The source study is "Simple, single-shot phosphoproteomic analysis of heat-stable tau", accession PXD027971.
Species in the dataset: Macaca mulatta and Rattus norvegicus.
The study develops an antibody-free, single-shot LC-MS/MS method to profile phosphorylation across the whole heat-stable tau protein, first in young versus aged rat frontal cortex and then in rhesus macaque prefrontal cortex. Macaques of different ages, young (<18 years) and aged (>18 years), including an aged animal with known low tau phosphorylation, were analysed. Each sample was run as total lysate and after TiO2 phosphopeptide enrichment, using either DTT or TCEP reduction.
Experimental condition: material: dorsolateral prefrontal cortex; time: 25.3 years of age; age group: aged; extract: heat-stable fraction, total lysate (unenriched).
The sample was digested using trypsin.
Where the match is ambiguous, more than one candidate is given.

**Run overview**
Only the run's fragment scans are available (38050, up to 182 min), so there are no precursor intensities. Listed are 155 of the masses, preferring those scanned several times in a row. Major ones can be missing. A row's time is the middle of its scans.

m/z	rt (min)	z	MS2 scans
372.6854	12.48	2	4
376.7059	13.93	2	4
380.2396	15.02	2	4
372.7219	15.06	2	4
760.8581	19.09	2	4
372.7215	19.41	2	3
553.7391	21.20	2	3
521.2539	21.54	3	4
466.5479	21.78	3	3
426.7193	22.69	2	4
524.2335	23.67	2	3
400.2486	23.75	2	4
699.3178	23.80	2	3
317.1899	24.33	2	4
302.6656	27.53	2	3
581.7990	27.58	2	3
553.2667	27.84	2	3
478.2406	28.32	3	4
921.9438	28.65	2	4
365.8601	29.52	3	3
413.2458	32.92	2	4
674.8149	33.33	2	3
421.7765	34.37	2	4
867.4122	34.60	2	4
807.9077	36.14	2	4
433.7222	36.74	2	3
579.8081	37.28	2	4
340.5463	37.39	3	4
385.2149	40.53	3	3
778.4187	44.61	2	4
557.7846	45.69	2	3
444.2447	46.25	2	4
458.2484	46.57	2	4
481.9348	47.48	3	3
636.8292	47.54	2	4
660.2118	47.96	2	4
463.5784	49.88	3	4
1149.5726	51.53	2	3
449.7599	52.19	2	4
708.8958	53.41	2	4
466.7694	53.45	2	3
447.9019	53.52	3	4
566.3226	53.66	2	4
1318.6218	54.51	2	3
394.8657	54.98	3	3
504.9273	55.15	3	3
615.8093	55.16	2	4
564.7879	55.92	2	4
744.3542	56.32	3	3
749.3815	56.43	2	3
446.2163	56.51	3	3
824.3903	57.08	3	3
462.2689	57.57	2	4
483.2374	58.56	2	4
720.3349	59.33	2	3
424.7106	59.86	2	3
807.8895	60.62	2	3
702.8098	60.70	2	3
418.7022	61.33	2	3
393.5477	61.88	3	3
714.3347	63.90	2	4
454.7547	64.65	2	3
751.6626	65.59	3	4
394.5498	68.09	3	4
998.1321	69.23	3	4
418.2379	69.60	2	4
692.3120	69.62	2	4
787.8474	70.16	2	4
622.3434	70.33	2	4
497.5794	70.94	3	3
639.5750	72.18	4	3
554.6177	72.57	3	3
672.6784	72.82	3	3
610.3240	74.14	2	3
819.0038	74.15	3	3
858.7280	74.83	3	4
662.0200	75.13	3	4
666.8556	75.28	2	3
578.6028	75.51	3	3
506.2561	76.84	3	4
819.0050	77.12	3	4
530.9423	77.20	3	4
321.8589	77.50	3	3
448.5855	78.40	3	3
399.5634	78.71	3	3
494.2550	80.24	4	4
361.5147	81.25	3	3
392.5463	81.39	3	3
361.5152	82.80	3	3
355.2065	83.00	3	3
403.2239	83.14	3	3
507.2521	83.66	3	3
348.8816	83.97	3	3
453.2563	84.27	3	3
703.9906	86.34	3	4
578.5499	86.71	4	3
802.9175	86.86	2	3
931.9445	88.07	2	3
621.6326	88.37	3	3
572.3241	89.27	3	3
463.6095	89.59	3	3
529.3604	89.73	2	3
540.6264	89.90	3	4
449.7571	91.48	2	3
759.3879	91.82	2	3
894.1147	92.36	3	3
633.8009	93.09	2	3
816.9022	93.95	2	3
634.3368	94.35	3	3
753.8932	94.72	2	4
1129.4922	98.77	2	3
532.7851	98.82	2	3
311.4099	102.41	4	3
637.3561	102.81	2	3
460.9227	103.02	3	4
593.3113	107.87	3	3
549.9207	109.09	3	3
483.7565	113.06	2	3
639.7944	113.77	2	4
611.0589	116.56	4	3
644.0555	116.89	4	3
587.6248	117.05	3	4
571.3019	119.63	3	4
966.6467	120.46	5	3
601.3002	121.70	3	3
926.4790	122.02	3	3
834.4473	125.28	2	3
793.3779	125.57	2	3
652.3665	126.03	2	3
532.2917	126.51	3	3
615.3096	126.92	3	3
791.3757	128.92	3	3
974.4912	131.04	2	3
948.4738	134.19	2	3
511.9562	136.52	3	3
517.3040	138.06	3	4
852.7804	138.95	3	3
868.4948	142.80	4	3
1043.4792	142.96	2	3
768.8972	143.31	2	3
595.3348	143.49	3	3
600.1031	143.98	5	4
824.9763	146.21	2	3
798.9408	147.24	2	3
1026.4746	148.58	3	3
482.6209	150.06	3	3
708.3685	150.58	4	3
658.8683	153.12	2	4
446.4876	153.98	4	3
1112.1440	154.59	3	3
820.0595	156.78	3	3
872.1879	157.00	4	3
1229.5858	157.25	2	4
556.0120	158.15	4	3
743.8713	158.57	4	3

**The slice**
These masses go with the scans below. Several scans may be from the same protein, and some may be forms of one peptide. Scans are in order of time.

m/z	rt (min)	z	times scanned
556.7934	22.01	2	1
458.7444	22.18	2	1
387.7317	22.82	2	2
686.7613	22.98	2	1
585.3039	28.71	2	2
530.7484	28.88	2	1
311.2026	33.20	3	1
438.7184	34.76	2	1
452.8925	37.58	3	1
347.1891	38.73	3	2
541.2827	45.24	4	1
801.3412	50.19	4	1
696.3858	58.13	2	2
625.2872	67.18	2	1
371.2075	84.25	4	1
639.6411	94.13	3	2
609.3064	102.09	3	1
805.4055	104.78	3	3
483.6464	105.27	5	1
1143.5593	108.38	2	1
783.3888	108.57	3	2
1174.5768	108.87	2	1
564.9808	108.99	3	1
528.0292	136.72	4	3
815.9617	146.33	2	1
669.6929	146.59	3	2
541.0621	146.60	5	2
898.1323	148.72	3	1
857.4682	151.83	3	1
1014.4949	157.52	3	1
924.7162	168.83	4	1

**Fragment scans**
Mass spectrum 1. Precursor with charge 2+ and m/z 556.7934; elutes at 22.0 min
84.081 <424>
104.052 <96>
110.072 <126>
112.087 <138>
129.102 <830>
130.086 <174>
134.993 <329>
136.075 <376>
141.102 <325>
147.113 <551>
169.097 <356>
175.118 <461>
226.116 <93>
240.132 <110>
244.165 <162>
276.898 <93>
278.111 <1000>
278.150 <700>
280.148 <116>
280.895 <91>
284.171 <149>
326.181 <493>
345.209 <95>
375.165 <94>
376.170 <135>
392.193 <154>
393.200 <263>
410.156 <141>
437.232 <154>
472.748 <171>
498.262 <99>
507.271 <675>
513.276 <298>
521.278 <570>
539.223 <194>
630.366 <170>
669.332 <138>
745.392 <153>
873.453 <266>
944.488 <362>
Peak assignments: 175.118: y(1) | 630.366: y(5) | 745.392: y(6) | 873.453: y(8) | 437.232: y(8)(2+) | 944.488: y(9) | 472.748: y(9)(2+) | 521.278: y(10)(2+) | 169.097: b(2) | 240.132: b(3) | 141.102: a(2) | 226.116: int. PAG | 84.081: K-NH3 immonium | 112.087: R-NH3 immonium
Call: APAGADKNVNR [near certain]
Source protein: Caskin-1 (CASKIN1, F6QHA2)

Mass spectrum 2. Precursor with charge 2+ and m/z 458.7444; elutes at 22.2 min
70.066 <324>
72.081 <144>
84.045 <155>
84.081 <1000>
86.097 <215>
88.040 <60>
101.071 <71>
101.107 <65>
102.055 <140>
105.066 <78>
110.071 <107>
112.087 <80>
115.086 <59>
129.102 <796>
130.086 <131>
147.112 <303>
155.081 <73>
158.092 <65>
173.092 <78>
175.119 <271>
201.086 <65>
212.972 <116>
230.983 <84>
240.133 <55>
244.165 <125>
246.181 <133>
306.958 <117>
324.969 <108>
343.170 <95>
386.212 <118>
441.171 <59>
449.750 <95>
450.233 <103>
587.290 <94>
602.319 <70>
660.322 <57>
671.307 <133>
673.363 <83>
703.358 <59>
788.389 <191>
Peak assignments: 147.112: y(1) | 244.165: y(2) | 673.363: y(6) | 788.389: y(7) | 129.102: y(1)-H2O | 130.086: y(1)-NH3 | 101.107: a(1) | 450.233: precursor-NH3(2+) | 343.170: int. RDA | 70.066: P immonium | 84.081: K-NH3 immonium | 88.040: D immonium | 112.087: R-NH3 immonium
Call: KDRDASPK [very likely] / KDAAEQVR [long shot]
More than one peptide fits the precursor and some of the fragments.
Source protein: Probable ATP-dependent RNA helicase DDX23 (Ddx23, A6KC96, Rattus norvegicus)

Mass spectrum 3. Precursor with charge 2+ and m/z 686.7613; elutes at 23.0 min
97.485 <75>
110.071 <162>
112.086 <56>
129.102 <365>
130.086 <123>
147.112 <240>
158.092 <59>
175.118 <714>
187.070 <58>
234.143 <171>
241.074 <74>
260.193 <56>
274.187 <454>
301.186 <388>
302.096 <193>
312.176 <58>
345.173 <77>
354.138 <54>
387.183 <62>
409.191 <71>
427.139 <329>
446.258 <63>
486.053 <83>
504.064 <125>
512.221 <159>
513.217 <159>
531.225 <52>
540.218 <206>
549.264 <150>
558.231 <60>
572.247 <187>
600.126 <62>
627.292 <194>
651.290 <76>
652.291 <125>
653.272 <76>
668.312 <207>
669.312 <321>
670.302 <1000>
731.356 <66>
Peak assignments: nothing assigned
Call: not identified

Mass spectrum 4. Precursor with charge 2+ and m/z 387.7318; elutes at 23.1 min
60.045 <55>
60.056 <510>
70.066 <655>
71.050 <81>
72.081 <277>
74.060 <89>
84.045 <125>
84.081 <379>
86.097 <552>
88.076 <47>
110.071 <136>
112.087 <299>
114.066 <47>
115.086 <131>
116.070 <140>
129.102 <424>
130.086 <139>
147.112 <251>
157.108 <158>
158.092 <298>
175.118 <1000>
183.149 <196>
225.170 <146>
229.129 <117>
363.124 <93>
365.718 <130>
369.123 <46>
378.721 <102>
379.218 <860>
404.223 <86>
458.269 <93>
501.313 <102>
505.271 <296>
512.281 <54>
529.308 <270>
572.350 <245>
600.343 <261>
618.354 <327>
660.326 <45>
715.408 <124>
Peak assignments: 175.118: y(1) | 404.223: y(4) | 505.271: y(5) | 618.354: y(6) | 458.269: b(4) | 529.308: b(5) | 600.343: b(6) | 157.108: y(1)-H2O | 158.092: y(1)-NH3 | 229.129: y(2)-NH3 | 512.281: b(5)-NH3 | 501.313: a(5) | 572.350: a(6) | 378.721: precursor-H2O(2+) | 379.218: precursor-NH3(2+) | 60.045: S immonium | 74.060: T immonium | 86.097: L/I immonium | 112.087: R-NH3 immonium
Call: RITSAAR [near certain]
Source protein: Glial fibrillary acidic protein (GFAP, I2CYJ9)

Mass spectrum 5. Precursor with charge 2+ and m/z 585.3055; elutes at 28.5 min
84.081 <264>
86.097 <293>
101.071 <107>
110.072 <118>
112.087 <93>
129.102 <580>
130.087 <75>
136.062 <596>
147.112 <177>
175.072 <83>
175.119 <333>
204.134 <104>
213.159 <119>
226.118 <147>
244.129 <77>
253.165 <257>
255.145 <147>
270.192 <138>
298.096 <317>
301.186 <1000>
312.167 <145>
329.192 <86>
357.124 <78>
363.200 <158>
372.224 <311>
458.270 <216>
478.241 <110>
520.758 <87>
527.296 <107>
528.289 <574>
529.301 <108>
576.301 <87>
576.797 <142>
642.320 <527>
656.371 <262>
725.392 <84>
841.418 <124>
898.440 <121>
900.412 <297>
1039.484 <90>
Peak assignments: 175.119: y(1) | 329.192: y(3) | 528.289: y(5) | 900.412: y(8) | 270.192: b(2) | 527.296: b(4) | 642.320: b(5) | 841.418: b(7) | 898.440: b(8) | 255.145: y(2)-NH3 | 312.167: y(3)-NH3 | 1039.484: y(9)-NH3 | 253.165: b(2)-NH3 | 576.301: precursor-H2O(2+) | 576.797: precursor-NH3(2+) | 86.097: L/I immonium | 101.071: Q immonium | 112.087: R-NH3 immonium
Call: IRQEDAQGPR [near certain]
Source protein: Caskin-1 (CASKIN1, F6QHA2)

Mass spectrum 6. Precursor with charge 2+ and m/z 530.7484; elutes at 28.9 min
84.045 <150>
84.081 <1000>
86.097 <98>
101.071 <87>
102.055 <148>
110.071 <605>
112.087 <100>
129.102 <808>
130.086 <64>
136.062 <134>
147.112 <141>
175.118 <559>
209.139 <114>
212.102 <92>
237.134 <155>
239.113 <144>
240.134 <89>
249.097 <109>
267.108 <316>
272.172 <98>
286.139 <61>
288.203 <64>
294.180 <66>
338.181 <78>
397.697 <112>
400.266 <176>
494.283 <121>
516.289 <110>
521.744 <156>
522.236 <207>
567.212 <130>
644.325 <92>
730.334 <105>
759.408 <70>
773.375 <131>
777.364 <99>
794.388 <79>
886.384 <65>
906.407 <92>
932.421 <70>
Peak assignments: 175.118: y(1) | 494.283: y(3) | 794.388: y(6) | 397.697: y(6)(2+) | 267.108: b(2) | 567.212: b(5) | 886.384: b(7) | 777.364: y(6)-NH3 | 906.407: y(7)-NH3 | 249.097: b(2)-H2O | 239.113: a(2) | 521.744: precursor-H2O(2+) | 522.236: precursor-NH3(2+) | 84.045: E-H2O immonium | 102.055: E immonium | 110.071: H immonium | 112.087: R-NH3 immonium
Call: HEANDYRR [very likely]
Source protein: Glial fibrillary acidic protein (GFAP, I2CYJ9)

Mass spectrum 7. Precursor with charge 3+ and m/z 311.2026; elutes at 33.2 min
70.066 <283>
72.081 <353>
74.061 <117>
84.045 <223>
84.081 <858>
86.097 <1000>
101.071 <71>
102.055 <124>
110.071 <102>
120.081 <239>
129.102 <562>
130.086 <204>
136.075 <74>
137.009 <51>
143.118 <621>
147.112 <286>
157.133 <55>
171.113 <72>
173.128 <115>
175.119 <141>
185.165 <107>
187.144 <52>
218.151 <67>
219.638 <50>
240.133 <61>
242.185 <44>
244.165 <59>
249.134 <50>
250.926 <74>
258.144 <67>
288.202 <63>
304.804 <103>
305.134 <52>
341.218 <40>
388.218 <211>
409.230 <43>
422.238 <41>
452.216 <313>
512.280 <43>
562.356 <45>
Peak assignments: nothing assigned
Call: unassigned

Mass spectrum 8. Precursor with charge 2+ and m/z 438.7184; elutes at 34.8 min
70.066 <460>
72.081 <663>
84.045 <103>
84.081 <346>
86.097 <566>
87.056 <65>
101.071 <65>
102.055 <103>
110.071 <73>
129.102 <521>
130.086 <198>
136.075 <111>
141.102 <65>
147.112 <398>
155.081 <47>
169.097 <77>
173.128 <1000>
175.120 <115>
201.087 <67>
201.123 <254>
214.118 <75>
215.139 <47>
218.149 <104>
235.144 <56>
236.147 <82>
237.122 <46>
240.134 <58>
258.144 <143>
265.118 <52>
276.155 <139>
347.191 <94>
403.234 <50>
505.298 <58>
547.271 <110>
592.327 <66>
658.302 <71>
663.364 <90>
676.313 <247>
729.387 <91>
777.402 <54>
Peak assignments: 147.112: y(1) | 218.149: y(2) | 347.191: y(3) | 547.271: y(5) | 676.313: y(6) | 201.123: b(2) | 129.102: y(1)-H2O | 130.086: y(1)-NH3 | 658.302: y(6)-H2O | 173.128: a(2) | 201.087: int. EA | 84.045: E-H2O immonium | 84.081: K-NH3 immonium | 86.097: L/I immonium | 102.055: E immonium
Call: SLEAEEAK [near certain]
Source protein: Drebrin (Dbn1, Q07266, Rattus norvegicus)

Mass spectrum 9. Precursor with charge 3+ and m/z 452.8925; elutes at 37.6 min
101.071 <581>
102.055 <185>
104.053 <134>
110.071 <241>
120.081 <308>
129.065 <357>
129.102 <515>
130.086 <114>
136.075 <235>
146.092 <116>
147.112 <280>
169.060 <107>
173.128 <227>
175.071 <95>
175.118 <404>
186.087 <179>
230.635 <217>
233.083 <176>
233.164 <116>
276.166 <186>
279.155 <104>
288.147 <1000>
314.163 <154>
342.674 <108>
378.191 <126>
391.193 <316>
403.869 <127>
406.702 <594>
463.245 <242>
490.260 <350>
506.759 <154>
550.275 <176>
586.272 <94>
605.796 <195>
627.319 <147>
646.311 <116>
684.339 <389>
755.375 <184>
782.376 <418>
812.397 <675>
Peak assignments: 175.118: y(1) | 391.193: y(3) | 490.260: y(4) | 627.319: y(5) | 314.163: y(5)(2+) | 684.339: y(6) | 342.674: y(6)(2+) | 755.375: y(7) | 378.191: y(7)(2+) | 812.397: y(8) | 406.702: y(8)(2+) | 463.245: y(9)(2+) | 506.759: y(10)(2+) | 550.275: y(11)(2+) | 129.065: b(2) | 605.796: y(12)-NH3(2+) | 101.071: a(2) | 175.071: int. SS | 186.087: int. GQ | 102.055: E immonium | 110.071: H immonium
Call: AGQSSLGAGHVSER via the M+1 peak [near certain]
Source protein: PALM2 and AKAP2 fusion (PALM2AKAP2, F7C0F7)

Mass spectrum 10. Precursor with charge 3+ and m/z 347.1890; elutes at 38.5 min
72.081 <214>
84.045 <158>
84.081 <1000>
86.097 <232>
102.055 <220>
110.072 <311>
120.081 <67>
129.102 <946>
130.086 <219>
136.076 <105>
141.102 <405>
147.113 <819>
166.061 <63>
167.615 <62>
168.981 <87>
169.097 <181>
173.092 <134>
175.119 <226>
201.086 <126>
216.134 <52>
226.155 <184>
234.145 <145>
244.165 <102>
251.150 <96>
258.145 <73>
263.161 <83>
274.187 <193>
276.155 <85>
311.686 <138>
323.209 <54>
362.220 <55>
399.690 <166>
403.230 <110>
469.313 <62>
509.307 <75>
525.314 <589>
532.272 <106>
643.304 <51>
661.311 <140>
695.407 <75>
Peak assignments: 175.119: y(1) | 274.187: y(2) | 403.230: y(3) | 532.272: y(4) | 661.311: y(5) | 399.690: y(6)(2+) | 643.304: y(5)-H2O | 362.220: b(3)-NH3 | 72.081: V immonium | 84.045: E-H2O immonium | 84.081: K-NH3 immonium | 86.097: L/I immonium | 102.055: E immonium | 110.072: H immonium
Call: KIHEEEVR [near certain]
Source protein: Glial fibrillary acidic protein (GFAP, I2CYJ9)

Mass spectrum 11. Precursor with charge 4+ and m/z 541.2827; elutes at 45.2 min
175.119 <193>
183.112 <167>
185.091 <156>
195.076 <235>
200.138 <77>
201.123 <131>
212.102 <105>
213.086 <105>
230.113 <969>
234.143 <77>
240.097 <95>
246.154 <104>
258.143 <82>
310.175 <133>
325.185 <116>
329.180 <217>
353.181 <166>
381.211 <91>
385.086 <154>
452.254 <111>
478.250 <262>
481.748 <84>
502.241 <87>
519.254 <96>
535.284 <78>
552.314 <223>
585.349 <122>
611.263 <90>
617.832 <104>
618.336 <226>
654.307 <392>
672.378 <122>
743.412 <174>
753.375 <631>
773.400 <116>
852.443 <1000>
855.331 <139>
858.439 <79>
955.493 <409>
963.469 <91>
Peak assignments: 175.119: y(1) | 585.349: y(5) | 672.378: y(6) | 743.412: y(7) | 858.439: y(8) | 955.493: y(9) | 478.250: y(9)(2+) | 200.138: b(2) | 552.314: b(6) | 325.185: b(7)(2+) | 183.112: b(2)-NH3 | 535.284: b(6)-NH3 | 353.181: int. PSPA
Call: AKPSPAPPSTTTAPDASGPQKR [very likely]
Source protein: Peroxisomal biogenesis factor 19 (PEX19, H9ERK8)

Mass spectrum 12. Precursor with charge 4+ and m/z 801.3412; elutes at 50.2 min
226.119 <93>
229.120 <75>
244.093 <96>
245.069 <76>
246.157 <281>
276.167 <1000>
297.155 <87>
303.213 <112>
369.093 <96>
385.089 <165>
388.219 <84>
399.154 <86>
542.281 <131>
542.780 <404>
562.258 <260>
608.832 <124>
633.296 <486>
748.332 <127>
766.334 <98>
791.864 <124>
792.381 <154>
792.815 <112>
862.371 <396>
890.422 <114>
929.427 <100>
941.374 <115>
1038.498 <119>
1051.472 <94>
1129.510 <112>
Peak assignments: nothing assigned
Call: unidentified

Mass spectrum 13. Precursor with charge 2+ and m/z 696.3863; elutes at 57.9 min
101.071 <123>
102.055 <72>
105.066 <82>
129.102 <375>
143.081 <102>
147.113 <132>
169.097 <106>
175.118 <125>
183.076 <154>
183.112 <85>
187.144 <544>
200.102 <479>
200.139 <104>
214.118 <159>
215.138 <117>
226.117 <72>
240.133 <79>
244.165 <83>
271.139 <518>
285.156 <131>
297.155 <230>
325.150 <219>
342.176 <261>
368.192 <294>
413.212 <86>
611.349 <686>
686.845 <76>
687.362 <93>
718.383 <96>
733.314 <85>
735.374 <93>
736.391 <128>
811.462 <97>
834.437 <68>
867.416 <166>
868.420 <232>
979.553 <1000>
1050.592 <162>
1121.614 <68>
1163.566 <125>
Peak assignments: 147.113: y(1) | 244.165: y(2) | 611.349: y(6) | 811.462: y(8) | 979.553: y(10) | 1050.592: y(11) | 200.102: b(2) | 271.139: b(3) | 342.176: b(4) | 413.212: b(5) | 129.102: y(1)-H2O | 183.076: b(2)-NH3 | 325.150: b(4)-NH3 | 143.081: int. AA | 169.097: int. AP | 214.118: int. AAA | 240.133: int. AAP | 297.155: int. PAQ | 368.192: int. PAQA | 101.071: Q immonium
Call: AQAAAPASIPAQAPK [near certain]
Source protein: 60S ribosomal protein L29 (EGK_20409, G7NT15)

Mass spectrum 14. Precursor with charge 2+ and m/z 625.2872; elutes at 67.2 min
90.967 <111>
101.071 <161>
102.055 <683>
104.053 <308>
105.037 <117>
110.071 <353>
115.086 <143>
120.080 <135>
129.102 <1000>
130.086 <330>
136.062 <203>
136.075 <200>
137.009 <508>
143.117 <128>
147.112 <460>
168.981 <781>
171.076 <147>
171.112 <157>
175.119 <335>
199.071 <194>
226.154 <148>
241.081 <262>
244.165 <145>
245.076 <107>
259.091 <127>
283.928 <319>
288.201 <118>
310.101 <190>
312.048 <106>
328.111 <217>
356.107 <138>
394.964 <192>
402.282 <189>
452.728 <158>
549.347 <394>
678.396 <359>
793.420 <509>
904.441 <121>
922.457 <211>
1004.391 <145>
Peak assignments: 147.112: y(1) | 402.282: y(3) | 549.347: y(4) | 678.396: y(5) | 793.420: y(6) | 922.457: y(7) | 199.071: b(2) | 328.111: b(3) | 1004.391: b(8) | 129.102: y(1)-H2O | 130.086: y(1)-NH3 | 904.441: y(7)-H2O | 452.728: y(7)-H2O(2+) | 310.101: b(3)-H2O | 171.076: a(2) | 101.071: Q immonium | 102.055: E immonium | 120.080: F immonium
Call: [Gln->pyro-Glu]-QSEEDEFRVK [near certain]
Source protein: PALM2 and AKAP2 fusion (PALM2AKAP2, F7C0F7)

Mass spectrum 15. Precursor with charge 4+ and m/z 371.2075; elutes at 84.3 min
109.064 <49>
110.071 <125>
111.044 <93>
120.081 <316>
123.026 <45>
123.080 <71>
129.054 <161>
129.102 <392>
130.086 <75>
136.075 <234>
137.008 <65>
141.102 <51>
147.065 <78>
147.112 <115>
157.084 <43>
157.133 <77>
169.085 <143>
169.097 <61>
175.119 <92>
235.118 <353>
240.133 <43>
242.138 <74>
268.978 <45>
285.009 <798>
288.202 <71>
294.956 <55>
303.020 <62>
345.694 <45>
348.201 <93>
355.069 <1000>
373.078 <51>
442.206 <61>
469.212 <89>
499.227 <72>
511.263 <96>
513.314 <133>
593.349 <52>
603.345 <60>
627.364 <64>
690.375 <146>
Peak assignments: 147.112: y(1) | 603.345: y(5) | 690.375: y(6) | 345.694: y(6)(2+) | 235.118: b(2) | 348.201: b(3) | 511.263: b(4) | 129.102: y(1)-H2O | 130.086: y(1)-NH3 | 110.071: H immonium | 136.075: Y immonium
Call: PHLYPALSAEQKK [near certain]
Source protein: Fructose-bisphosphate aldolase (EGK_08328, A0A8J8Y737)

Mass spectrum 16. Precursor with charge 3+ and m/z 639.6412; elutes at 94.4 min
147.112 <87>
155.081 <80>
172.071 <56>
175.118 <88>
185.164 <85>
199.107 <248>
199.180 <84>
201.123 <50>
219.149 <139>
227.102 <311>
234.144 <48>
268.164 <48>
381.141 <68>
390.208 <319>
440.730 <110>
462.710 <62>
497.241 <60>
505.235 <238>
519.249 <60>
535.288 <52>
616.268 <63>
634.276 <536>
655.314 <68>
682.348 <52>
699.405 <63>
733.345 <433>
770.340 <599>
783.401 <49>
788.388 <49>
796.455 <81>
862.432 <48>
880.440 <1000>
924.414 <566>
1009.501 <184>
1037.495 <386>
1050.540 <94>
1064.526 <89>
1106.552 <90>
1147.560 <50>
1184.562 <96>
Peak assignments: 175.118: y(1) | 390.208: y(4) | 505.235: y(5) | 634.276: y(6) | 733.345: y(7) | 1147.560: y(11) | 497.241: b(5) | 655.314: b(7) | 770.340: b(8) | 924.414: b(10) | 462.710: b(10)(2+) | 1037.495: b(11) | 519.249: b(11)(2+) | 1184.562: b(12) | 616.268: y(6)-H2O | 1009.501: a(11) | 155.081: int. GP | 268.164: int. PGL
Call: RGPGESADPGLFVEDGTGR [near certain]
Source protein: Caskin-1 (CASKIN1, F6QHA2)

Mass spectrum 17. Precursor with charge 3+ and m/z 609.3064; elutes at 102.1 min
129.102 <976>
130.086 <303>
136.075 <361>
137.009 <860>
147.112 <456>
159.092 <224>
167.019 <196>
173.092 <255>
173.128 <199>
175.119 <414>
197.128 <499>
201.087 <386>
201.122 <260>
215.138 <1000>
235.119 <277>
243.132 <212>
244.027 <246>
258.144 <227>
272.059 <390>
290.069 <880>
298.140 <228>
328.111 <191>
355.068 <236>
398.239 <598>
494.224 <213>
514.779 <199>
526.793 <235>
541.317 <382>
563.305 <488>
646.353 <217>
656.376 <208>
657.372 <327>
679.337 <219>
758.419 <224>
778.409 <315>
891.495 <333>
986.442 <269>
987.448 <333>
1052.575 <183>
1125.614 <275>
Peak assignments: 147.112: y(1) | 679.337: y(5) | 778.409: y(6) | 891.495: y(7) | 514.779: y(8)(2+) | 1125.614: y(9) | 563.305: y(9)(2+) | 243.132: b(2) | 129.102: y(1)-H2O | 130.086: y(1)-NH3 | 258.144: y(2)-NH3 | 215.138: a(2)
Call: ELAEEEPHLVEQFQK [near certain]
Source protein: Peroxisomal biogenesis factor 19 (PEX19, H9ERK8)

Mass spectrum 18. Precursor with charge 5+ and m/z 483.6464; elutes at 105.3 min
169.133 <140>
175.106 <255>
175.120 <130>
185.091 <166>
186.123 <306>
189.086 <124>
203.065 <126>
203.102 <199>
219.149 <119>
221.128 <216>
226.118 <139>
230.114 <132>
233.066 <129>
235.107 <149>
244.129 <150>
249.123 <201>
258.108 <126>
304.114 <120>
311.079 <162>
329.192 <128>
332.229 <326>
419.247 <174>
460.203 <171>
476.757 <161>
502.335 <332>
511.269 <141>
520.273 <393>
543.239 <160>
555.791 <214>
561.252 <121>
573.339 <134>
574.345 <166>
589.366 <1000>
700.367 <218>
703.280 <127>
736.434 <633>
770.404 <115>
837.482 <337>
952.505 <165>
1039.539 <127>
Peak assignments: 332.229: y(3) | 502.335: y(5) | 589.366: y(6) | 736.434: y(7) | 837.482: y(8) | 419.247: y(8)(2+) | 952.505: y(9) | 476.757: y(9)(2+) | 1039.539: y(10) | 520.273: y(10)(2+) | 555.791: y(11)(2+) | 203.102: b(2) | 460.203: b(4) | 561.252: b(5) | 511.269: y(10)-H2O(2+) | 185.091: b(2)-H2O | 543.239: b(5)-H2O | 175.106: a(2) | 186.123: int. GK | 203.065: int. SD | 221.128: int. TF-CO | 230.114: int. TQ | 235.107: int. FS | 244.129: int. DK | 249.123: int. TF | 258.108: int. QE | 304.114: int. SDT
Call: TTQETIDKTASQASDTFSGIGKK [near certain]
Source protein: Adipose specific 2 (C10orf116, F7H4Y0)

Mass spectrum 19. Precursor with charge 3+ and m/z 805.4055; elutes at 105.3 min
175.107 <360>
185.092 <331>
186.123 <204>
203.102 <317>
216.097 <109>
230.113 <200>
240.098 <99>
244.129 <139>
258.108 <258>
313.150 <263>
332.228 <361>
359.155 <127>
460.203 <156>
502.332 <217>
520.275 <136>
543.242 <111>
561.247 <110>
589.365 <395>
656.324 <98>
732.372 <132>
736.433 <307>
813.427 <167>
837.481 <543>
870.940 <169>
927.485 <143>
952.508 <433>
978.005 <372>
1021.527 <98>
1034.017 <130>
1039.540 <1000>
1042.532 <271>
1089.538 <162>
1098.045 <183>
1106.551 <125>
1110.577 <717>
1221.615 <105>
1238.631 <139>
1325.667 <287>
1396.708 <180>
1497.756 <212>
The same neutral mass as scan 18, in a different charge state and at about the same time. Shared peaks include scan 18's y(3), y(5), y(6), y(7), y(8), y(9), y(10) and y(10)(2+).
Peak assignments: 332.228: y(3) | 502.332: y(5) | 589.365: y(6) | 736.433: y(7) | 837.481: y(8) | 952.508: y(9) | 1039.540: y(10) | 520.275: y(10)(2+) | 1110.577: y(11) | 1238.631: y(12) | 1325.667: y(13) | 1396.708: y(14) | 1497.756: y(15) | 813.427: y(16)(2+) | 870.940: y(17)(2+) | 927.485: y(18)(2+) | 978.005: y(19)(2+) | 1042.532: y(20)(2+) | 1106.551: y(21)(2+) | 203.102: b(2) | 460.203: b(4) | 561.247: b(5) | 1089.538: b(10) | 1021.527: y(10)-H2O | 1221.615: y(12)-NH3 | 1034.017: y(20)-NH3(2+) | 1098.045: y(21)-NH3(2+) | 185.092: b(2)-H2O | 313.150: b(3)-H2O | 543.242: b(5)-H2O | 656.324: b(6)-H2O | 175.107: a(2) | 186.123: int. GK | 216.097: int. SQ | 230.113: int. TQ | 240.098: int. QE-H2O | 244.129: int. DK | 258.108: int. QE | 359.155: int. TQE
Call: TTQETIDKTASQASDTFSGIGKK [near certain]
Source protein: Adipose specific 2 (C10orf116, F7H4Y0)

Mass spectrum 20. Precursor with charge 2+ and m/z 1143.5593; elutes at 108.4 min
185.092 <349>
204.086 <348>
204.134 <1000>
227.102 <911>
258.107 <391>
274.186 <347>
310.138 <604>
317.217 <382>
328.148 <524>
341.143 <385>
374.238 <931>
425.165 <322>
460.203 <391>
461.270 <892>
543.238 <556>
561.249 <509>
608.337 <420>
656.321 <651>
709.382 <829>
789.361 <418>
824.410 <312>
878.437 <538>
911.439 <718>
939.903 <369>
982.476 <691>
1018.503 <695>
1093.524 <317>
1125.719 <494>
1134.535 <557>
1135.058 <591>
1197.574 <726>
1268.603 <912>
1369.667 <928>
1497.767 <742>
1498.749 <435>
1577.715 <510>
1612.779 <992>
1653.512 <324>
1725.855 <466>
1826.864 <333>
Compared with scan 19, the neutral mass is about 128.09 Da lighter. The peaks in common include scan 19's b(4) and b(5). Moved by the same mass: that scan's y(3) to 204.134 (y(2) here), y(5) to 374.238 (y(4) here), y(6) to 461.270 (y(5) here), y(7) to 608.337 (y(6) here), y(8) to 709.382 (y(7) here).
Peak assignments: 204.134: y(2) | 317.217: y(3) | 374.238: y(4) | 461.270: y(5) | 608.337: y(6) | 709.382: y(7) | 824.410: y(8) | 911.439: y(9) | 982.476: y(10) | 1197.574: y(12) | 1268.603: y(13) | 1369.667: y(14) | 1497.767: y(15) | 1612.779: y(16) | 1725.855: y(17) | 460.203: b(4) | 561.249: b(5) | 789.361: b(7) | 1018.503: b(9) | 1577.715: b(15) | 1093.524: y(11)-NH3 | 185.092: b(2)-H2O | 543.238: b(5)-H2O | 656.321: b(6)-H2O | 1134.535: precursor-H2O(2+) | 1135.058: precursor-NH3(2+) | 258.107: int. QE
Call: TTQETIDKTASQASDTFSGIGK [near certain]
Source protein: Adipose specific 2 (C10orf116, F7H4Y0)

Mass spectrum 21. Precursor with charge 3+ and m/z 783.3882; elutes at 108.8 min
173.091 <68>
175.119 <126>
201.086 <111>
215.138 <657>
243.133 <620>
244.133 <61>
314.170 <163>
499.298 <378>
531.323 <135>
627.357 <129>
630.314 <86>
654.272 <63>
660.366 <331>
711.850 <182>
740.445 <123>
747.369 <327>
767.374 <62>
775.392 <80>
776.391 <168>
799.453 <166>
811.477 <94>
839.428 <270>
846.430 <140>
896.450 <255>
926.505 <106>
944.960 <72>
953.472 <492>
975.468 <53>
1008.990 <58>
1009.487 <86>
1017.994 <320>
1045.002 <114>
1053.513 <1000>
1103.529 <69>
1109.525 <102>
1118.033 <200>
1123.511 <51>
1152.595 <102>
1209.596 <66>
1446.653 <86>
Peak assignments: 175.119: y(1) | 531.323: y(5) | 660.366: y(6) | 775.392: y(7) | 846.430: y(8) | 975.468: y(9) | 1103.529: y(10) | 630.314: y(11)(2+) | 711.850: y(12)(2+) | 747.369: y(13)(2+) | 839.428: y(15)(2+) | 896.450: y(16)(2+) | 953.472: y(17)(2+) | 1017.994: y(18)(2+) | 1053.513: y(19)(2+) | 1118.033: y(20)(2+) | 243.133: b(2) | 314.170: b(3) | 944.960: y(17)-NH3(2+) | 1008.990: y(18)-H2O(2+) | 1009.487: y(18)-NH3(2+) | 1045.002: y(19)-NH3(2+) | 1109.525: y(20)-NH3(2+) | 654.272: b(6)-NH3 | 215.138: a(2) | 173.091: int. AT | 201.086: int. EA
Call: LEAENNLAAYRQEADEATLAR [near certain]
Source protein: Glial fibrillary acidic protein (GFAP, I2CYJ9)
Likely interfering peptide: VKEESLLPGTSGPEDALQPVQR (3+), giving 499.298: y(4) | 627.357: y(5) | 740.445: y(6) | 799.453: b(7) | 811.477: y(7) | 926.505: y(8) | 1152.595: y(10)

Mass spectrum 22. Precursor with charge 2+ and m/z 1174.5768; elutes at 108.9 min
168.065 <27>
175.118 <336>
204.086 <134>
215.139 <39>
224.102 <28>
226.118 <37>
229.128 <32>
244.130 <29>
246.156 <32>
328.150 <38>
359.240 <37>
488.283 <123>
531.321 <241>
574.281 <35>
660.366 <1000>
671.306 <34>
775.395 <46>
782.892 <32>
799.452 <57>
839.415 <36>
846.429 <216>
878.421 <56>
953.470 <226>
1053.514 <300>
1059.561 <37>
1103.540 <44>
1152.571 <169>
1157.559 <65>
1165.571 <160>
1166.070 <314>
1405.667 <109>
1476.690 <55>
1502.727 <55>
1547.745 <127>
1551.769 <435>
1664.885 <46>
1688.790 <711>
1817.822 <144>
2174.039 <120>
The same neutral mass as scan 21, at another charge and at about the same time. The peaks in common include that scan's y(1), y(5), y(6), y(7), y(8), y(10), y(17)(2+) and y(19)(2+).
Peak assignments: 175.118: y(1) | 246.156: y(2) | 359.240: y(3) | 531.321: y(5) | 660.366: y(6) | 775.395: y(7) | 846.429: y(8) | 1103.540: y(10) | 782.892: y(14)(2+) | 953.470: y(17)(2+) | 1053.514: y(19)(2+) | 671.306: b(6) | 1502.727: b(13) | 1688.790: b(15) | 1817.822: b(16) | 2174.039: b(20) | 229.128: y(2)-NH3 | 1405.667: y(12)-NH3 | 1476.690: y(13)-NH3 | 1547.745: y(14)-NH3 | 215.139: a(2) | 1165.571: precursor-H2O(2+) | 1166.070: precursor-NH3(2+)
Call: LEAENNLAAYRQEADEATLAR [near certain]
Source protein: Glial fibrillary acidic protein (GFAP, I2CYJ9)

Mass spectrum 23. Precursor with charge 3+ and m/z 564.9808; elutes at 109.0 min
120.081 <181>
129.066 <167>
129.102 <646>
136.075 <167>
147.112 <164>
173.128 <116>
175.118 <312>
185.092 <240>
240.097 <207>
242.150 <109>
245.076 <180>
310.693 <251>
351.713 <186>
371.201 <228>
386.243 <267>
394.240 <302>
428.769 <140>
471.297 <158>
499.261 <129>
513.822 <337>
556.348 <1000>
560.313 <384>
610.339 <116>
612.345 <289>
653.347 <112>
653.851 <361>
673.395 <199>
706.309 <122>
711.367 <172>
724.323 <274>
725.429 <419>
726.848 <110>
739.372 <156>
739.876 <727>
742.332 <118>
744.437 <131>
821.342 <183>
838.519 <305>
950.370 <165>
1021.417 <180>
Peak assignments: 147.112: y(1) | 371.201: y(3) | 499.261: y(4) | 612.345: y(5) | 725.429: y(6) | 838.519: y(7) | 742.332: b(6) | 129.102: y(1)-H2O | 653.851: y(11)-NH3(2+) | 240.097: b(2)-NH3 | 724.323: b(6)-H2O
Call: QQLDEQILLLQHSK [near certain]
Source protein: PALM2 and AKAP2 fusion (PALM2AKAP2, F7C0F7)

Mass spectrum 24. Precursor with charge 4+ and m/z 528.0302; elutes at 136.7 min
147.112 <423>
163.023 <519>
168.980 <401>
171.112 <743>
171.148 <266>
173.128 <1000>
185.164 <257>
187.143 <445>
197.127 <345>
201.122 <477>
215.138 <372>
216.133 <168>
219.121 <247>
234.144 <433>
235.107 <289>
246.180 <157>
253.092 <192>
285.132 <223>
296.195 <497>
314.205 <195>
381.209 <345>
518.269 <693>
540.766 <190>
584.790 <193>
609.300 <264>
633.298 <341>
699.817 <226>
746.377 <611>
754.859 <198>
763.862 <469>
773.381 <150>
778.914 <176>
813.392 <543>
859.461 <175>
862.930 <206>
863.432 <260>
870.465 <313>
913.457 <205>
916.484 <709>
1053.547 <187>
Peak assignments: 147.112: y(1) | 234.144: y(2) | 381.209: y(3) | 518.269: y(4) | 633.298: y(5) | 746.377: y(6) | 859.461: y(7) | 916.484: y(8) | 1053.547: y(9) | 584.790: y(10)(2+) | 699.817: y(12)(2+) | 763.862: y(13)(2+) | 813.392: y(14)(2+) | 862.930: y(15)(2+) | 913.457: y(16)(2+) | 609.300: y(16)(3+) | 171.112: b(2) | 216.133: y(2)-H2O | 754.859: y(13)-H2O(2+) | 173.128: int. TV-CO | 187.143: int. LT-CO | 197.127: int. LT-H2O | 201.122: int. TV | 215.138: int. LT | 235.107: int. FS | 253.092: int. DH | 285.132: int. HF | 296.195: int. VLT-H2O | 314.205: int. VLT | 863.432: y(15)(2+) iso1
Call: AVLTVVKDDDHGILDHFSK [near certain]
Source protein: PALM2 and AKAP2 fusion (PALM2AKAP2, F7C0F7)

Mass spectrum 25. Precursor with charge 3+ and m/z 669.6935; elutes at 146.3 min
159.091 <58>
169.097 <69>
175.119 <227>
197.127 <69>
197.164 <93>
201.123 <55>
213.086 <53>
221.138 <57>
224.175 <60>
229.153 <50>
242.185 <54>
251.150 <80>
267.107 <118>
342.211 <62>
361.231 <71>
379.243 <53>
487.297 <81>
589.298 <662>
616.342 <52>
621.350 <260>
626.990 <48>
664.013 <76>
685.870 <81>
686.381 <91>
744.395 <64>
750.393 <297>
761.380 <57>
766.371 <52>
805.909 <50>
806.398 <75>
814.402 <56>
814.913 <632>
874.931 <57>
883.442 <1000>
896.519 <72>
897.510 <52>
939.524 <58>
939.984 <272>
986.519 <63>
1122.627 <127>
Peak assignments: 175.119: y(1) | 487.297: y(4) | 616.342: y(5) | 744.395: y(6) | 986.519: y(8) | 621.350: y(10)(2+) | 685.870: y(11)(2+) | 750.393: y(12)(2+) | 814.913: y(13)(2+) | 883.442: y(14)(2+) | 589.298: y(14)(3+) | 939.984: y(15)(2+) | 626.990: y(15)(3+) | 242.185: b(2) | 379.243: b(3) | 766.371: b(6) | 342.211: y(3)-NH3 | 805.909: y(13)-H2O(2+) | 806.398: y(13)-NH3(2+) | 874.931: y(14)-NH3(2+) | 224.175: b(2)-H2O | 361.231: b(3)-H2O | 664.013: precursor-NH3(3+) | 251.150: int. IH | 267.107: int. HE
Call: KIHEEEVRELQEQLAR [near certain]
Source protein: Glial fibrillary acidic protein (GFAP, I2CYJ9)

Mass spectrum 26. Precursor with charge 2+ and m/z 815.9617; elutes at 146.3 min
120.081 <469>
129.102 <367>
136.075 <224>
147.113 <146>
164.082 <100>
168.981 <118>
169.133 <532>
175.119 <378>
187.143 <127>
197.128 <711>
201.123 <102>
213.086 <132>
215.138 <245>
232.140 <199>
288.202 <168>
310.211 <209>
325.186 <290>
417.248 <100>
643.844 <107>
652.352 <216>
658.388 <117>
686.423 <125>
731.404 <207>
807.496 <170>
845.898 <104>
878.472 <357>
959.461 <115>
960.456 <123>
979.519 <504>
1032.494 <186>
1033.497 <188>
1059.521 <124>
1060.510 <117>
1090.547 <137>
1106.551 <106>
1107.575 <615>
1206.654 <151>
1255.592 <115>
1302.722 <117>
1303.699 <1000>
Peak assignments: 175.119: y(1) | 288.202: y(2) | 417.248: y(3) | 731.404: y(6) | 878.472: y(7) | 979.519: y(8) | 1107.575: y(9) | 1206.654: y(10) | 1303.699: y(11) | 652.352: y(11)(2+) | 215.138: b(2) | 1090.547: y(9)-NH3 | 643.844: y(11)-NH3(2+) | 197.128: b(2)-H2O | 310.211: b(3)-H2O | 187.143: a(2) | 325.186: int. PVQ | 120.081: F immonium
Call: ITIPVQTFSNLQ[Deamidated]IR [very likely] / ITIPVQTFSN[Deamidated]LQIR [long shot]
These differ only in where the modification sits.
Source protein: Glial fibrillary acidic protein (GFAP, I2CYJ9)

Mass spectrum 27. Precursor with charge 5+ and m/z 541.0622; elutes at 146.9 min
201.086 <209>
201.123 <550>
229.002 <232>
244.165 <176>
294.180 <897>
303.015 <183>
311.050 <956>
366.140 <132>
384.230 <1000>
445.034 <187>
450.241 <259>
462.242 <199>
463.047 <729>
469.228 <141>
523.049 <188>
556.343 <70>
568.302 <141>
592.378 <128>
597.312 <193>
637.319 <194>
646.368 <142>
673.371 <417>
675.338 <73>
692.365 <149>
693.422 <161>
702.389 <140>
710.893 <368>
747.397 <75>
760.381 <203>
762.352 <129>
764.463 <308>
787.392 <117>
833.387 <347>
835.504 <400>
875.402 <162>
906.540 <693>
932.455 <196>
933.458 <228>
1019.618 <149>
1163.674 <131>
Peak assignments: nothing assigned
Call: no peptide assigned

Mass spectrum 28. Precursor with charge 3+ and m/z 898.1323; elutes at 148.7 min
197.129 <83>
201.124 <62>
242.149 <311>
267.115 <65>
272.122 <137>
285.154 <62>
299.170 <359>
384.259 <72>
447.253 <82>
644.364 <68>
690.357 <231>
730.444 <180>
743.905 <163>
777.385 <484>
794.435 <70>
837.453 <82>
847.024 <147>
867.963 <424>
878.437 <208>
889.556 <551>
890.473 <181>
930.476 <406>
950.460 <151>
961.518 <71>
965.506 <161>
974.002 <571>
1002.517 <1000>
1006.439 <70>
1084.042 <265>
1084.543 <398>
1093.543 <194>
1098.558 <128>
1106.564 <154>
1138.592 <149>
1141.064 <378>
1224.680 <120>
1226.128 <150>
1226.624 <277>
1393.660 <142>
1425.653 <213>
Peak assignments: 644.364: y(6) | 743.905: y(14)(2+) | 794.435: y(15)(2+) | 867.963: y(16)(2+) | 974.002: y(18)(2+) | 1002.517: y(19)(2+) | 1084.042: y(20)(2+) | 1141.064: y(21)(2+) | 1226.128: y(23)(2+) | 242.149: b(2) | 299.170: b(3) | 201.124: int. LS | 285.154: int. GIN | 1084.543: y(20)(2+) iso1 | 1226.624: y(23)(2+) iso1
Call: LQGINYGPDFTPSFANLGRPALSTR [very likely]
Source protein: Eukaryotic translation initiation factor 4 gamma 1 (EIF4G1, F7GJF3)

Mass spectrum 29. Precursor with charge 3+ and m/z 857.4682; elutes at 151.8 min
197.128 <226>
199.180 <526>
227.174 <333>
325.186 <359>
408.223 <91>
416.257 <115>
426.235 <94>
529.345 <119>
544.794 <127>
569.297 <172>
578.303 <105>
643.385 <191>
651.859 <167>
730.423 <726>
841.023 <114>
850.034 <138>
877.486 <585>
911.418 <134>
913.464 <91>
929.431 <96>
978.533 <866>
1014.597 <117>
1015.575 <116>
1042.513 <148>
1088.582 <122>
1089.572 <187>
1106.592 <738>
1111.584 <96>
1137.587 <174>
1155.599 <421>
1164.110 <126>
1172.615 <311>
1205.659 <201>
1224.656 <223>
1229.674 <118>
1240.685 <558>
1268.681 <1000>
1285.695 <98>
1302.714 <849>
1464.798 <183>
Peak assignments: 416.257: y(3) | 529.345: y(4) | 643.385: y(5) | 730.423: y(6) | 877.486: y(7) | 978.533: y(8) | 1106.592: y(9) | 1205.659: y(10) | 1302.714: y(11) | 651.859: y(11)(2+) | 1172.615: y(20)(2+) | 227.174: b(2) | 1155.599: b(10) | 578.303: b(10)(2+) | 1268.681: b(11) | 1464.798: b(13) | 1088.582: y(9)-H2O | 1089.572: y(9)-NH3 | 544.794: y(9)-H2O(2+) | 1285.695: y(11)-NH3 | 1164.110: y(20)-NH3(2+) | 1137.587: b(10)-H2O | 569.297: b(10)-H2O(2+) | 199.180: a(2) | 1240.685: a(11) | 197.128: int. PV | 325.186: int. PVQ | 426.235: int. PVQT
Call: LLEGEENRITIPVQTFSNLQIR [near certain]
Source protein: Glial fibrillary acidic protein (GFAP, I2CYJ9)

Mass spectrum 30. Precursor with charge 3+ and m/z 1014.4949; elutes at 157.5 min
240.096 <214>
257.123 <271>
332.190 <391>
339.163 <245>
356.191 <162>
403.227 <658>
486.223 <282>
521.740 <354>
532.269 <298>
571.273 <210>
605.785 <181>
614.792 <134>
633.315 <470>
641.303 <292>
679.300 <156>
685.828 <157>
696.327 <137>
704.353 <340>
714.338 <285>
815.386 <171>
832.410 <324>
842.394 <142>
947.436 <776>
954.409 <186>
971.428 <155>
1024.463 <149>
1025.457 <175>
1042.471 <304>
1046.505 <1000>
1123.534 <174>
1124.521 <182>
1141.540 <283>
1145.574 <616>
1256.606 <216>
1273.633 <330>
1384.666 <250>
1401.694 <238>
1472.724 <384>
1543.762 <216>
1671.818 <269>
Peak assignments: 332.190: y(3) | 403.227: y(4) | 532.269: y(5) | 633.315: y(6) | 704.353: y(7) | 832.410: y(8) | 947.436: y(9) | 1046.505: y(10) | 1145.574: y(11) | 1273.633: y(12) | 1401.694: y(13) | 1472.724: y(14) | 1543.762: y(15) | 1671.818: y(17) | 257.123: b(2) | 356.191: b(3) | 714.338: b(7) | 842.394: b(8) | 971.428: b(9) | 1042.471: b(10) | 1141.540: b(11) | 815.386: y(8)-NH3 | 1256.606: y(12)-NH3 | 1384.666: y(13)-NH3 | 240.096: b(2)-NH3 | 339.163: b(3)-NH3 | 696.327: b(7)-H2O | 954.409: b(9)-NH3 | 1024.463: b(10)-H2O | 1123.534: b(11)-H2O | 1124.521: b(11)-NH3
Call: QQVEGTAQEAVSAAGAAAQQVVDQATEAGQK [near certain]
Source protein: Adipose specific 2 (C10orf116, F7H4Y0)

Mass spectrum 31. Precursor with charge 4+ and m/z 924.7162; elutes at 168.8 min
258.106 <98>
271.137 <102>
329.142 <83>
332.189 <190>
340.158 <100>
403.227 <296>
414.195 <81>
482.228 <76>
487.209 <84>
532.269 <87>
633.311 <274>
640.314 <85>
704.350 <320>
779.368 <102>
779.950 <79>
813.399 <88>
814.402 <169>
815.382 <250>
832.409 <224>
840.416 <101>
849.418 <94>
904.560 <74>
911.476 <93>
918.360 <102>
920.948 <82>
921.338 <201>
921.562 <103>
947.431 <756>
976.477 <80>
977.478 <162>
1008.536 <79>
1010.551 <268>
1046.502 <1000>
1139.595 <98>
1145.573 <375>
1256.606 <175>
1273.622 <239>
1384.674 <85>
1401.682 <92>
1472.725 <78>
Against scan 30, this peptide measures about 654.37 Da heavier. Recurring here: scan 30's y(7), y(8), y(9), y(10), y(11), y(12), y(13) and y(14). Moved by the same mass: scan 30's b(2) to 911.476 (b(8) here), b(3) to 1010.551 (b(9) here).
Peak assignments: 332.189: y(3) | 403.227: y(4) | 532.269: y(5) | 633.311: y(6) | 704.350: y(7) | 832.409: y(8) | 947.431: y(9) | 1046.502: y(10) | 1145.573: y(11) | 1273.622: y(12) | 1401.682: y(13) | 1472.725: y(14) | 414.195: b(4) | 911.476: b(8) | 1010.551: b(9) | 1139.595: b(10) | 813.399: b(15)(2+) | 977.478: b(19)(2+) | 814.402: y(8)-H2O | 815.382: y(8)-NH3 | 1256.606: y(12)-NH3 | 1384.674: y(13)-NH3 | 840.416: b(16)-NH3(2+) | 258.106: int. QE | 271.137: int. AAQ | 329.142: int. AQE
Call: GLQDLKQQVEGTAQEAVSAAGAAAQQVVDQATEAGQK [very likely]
Source protein: Adipose specific 2 (C10orf116, F7H4Y0)

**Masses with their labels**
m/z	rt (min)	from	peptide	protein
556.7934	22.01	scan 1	APAGADKNVNR	CASKIN1
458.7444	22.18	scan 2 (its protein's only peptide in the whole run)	KDRDASPK	Ddx23 (rests on one peptide)
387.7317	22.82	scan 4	RITSAAR	GFAP
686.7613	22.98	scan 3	unlabelled	-
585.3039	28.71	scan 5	IRQEDAQGPR	CASKIN1
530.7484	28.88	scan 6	HEANDYRR	GFAP
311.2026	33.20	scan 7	unlabelled	-
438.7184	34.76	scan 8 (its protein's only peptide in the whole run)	SLEAEEAK	Dbn1 (rests on one peptide)
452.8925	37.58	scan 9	AGQSSLGAGHVSER via the M+1 peak	PALM2AKAP2
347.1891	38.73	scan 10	KIHEEEVR	GFAP
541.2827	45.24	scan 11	AKPSPAPPSTTTAPDASGPQKR	PEX19
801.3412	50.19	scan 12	unlabelled	-
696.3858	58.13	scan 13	AQAAAPASIPAQAPK	60S ribosomal protein L29 (G7NT15)
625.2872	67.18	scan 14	[Gln->pyro-Glu]-QSEEDEFRVK	PALM2AKAP2
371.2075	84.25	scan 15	PHLYPALSAEQKK	Fructose-bisphosphate aldolase (A0A8J8Y737)
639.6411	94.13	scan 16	RGPGESADPGLFVEDGTGR	CASKIN1
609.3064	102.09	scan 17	ELAEEEPHLVEQFQK	PEX19
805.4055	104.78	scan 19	TTQETIDKTASQASDTFSGIGKK	C10orf116
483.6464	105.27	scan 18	TTQETIDKTASQASDTFSGIGKK	C10orf116
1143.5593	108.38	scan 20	TTQETIDKTASQASDTFSGIGK	C10orf116
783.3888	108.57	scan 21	LEAENNLAAYRQEADEATLAR	GFAP
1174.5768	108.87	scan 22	LEAENNLAAYRQEADEATLAR	GFAP
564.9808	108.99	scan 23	QQLDEQILLLQHSK	PALM2AKAP2
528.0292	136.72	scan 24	AVLTVVKDDDHGILDHFSK	PALM2AKAP2
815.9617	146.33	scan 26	ITIPVQTFSNLQ[Deamidated]IR (site uncertain)	GFAP
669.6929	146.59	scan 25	KIHEEEVRELQEQLAR	GFAP
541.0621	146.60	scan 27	unlabelled	-
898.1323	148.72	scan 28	LQGINYGPDFTPSFANLGRPALSTR	EIF4G1
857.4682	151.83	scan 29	LLEGEENRITIPVQTFSNLQIR	GFAP
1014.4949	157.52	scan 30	QQVEGTAQEAVSAAGAAAQQVVDQATEAGQK	C10orf116
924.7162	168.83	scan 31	GLQDLKQQVEGTAQEAVSAAGAAAQQVVDQATEAGQK	C10orf116

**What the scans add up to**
- Scans 1, 5 and 16: 3 peptides of Caskin-1 (CASKIN1, F6QHA2). These scans cover residues 922-932, 1079-1097 and 1388-1397 of its 1428 residues.
- Scans 4, 6, 10, 21, 22, 25, 26 and 29: 7 peptides of Glial fibrillary acidic protein (GFAP, I2CYJ9). These scans cover residues 5-11, 163-183, 202-217, 280-287 and 369-390 of its 432 residues.
- Scans 9, 14, 23 and 24: 4 peptides of PALM2 and AKAP2 fusion (PALM2AKAP2, F7C0F7). These scans cover residues 29-42, 69-78, 240-253 and 911-929 of its 1328 residues.
- Scans 11 and 17: 2 peptides of Peroxisomal biogenesis factor 19 (PEX19, H9ERK8). These scans cover residues 32-53 and 93-107 of its 299 residues.
- Scans 18, 19, 20, 30 and 31: 4 peptides of Adipose specific 2 (C10orf116, F7H4Y0). These scans cover residues 5-41 and 49-71 of its 76 residues.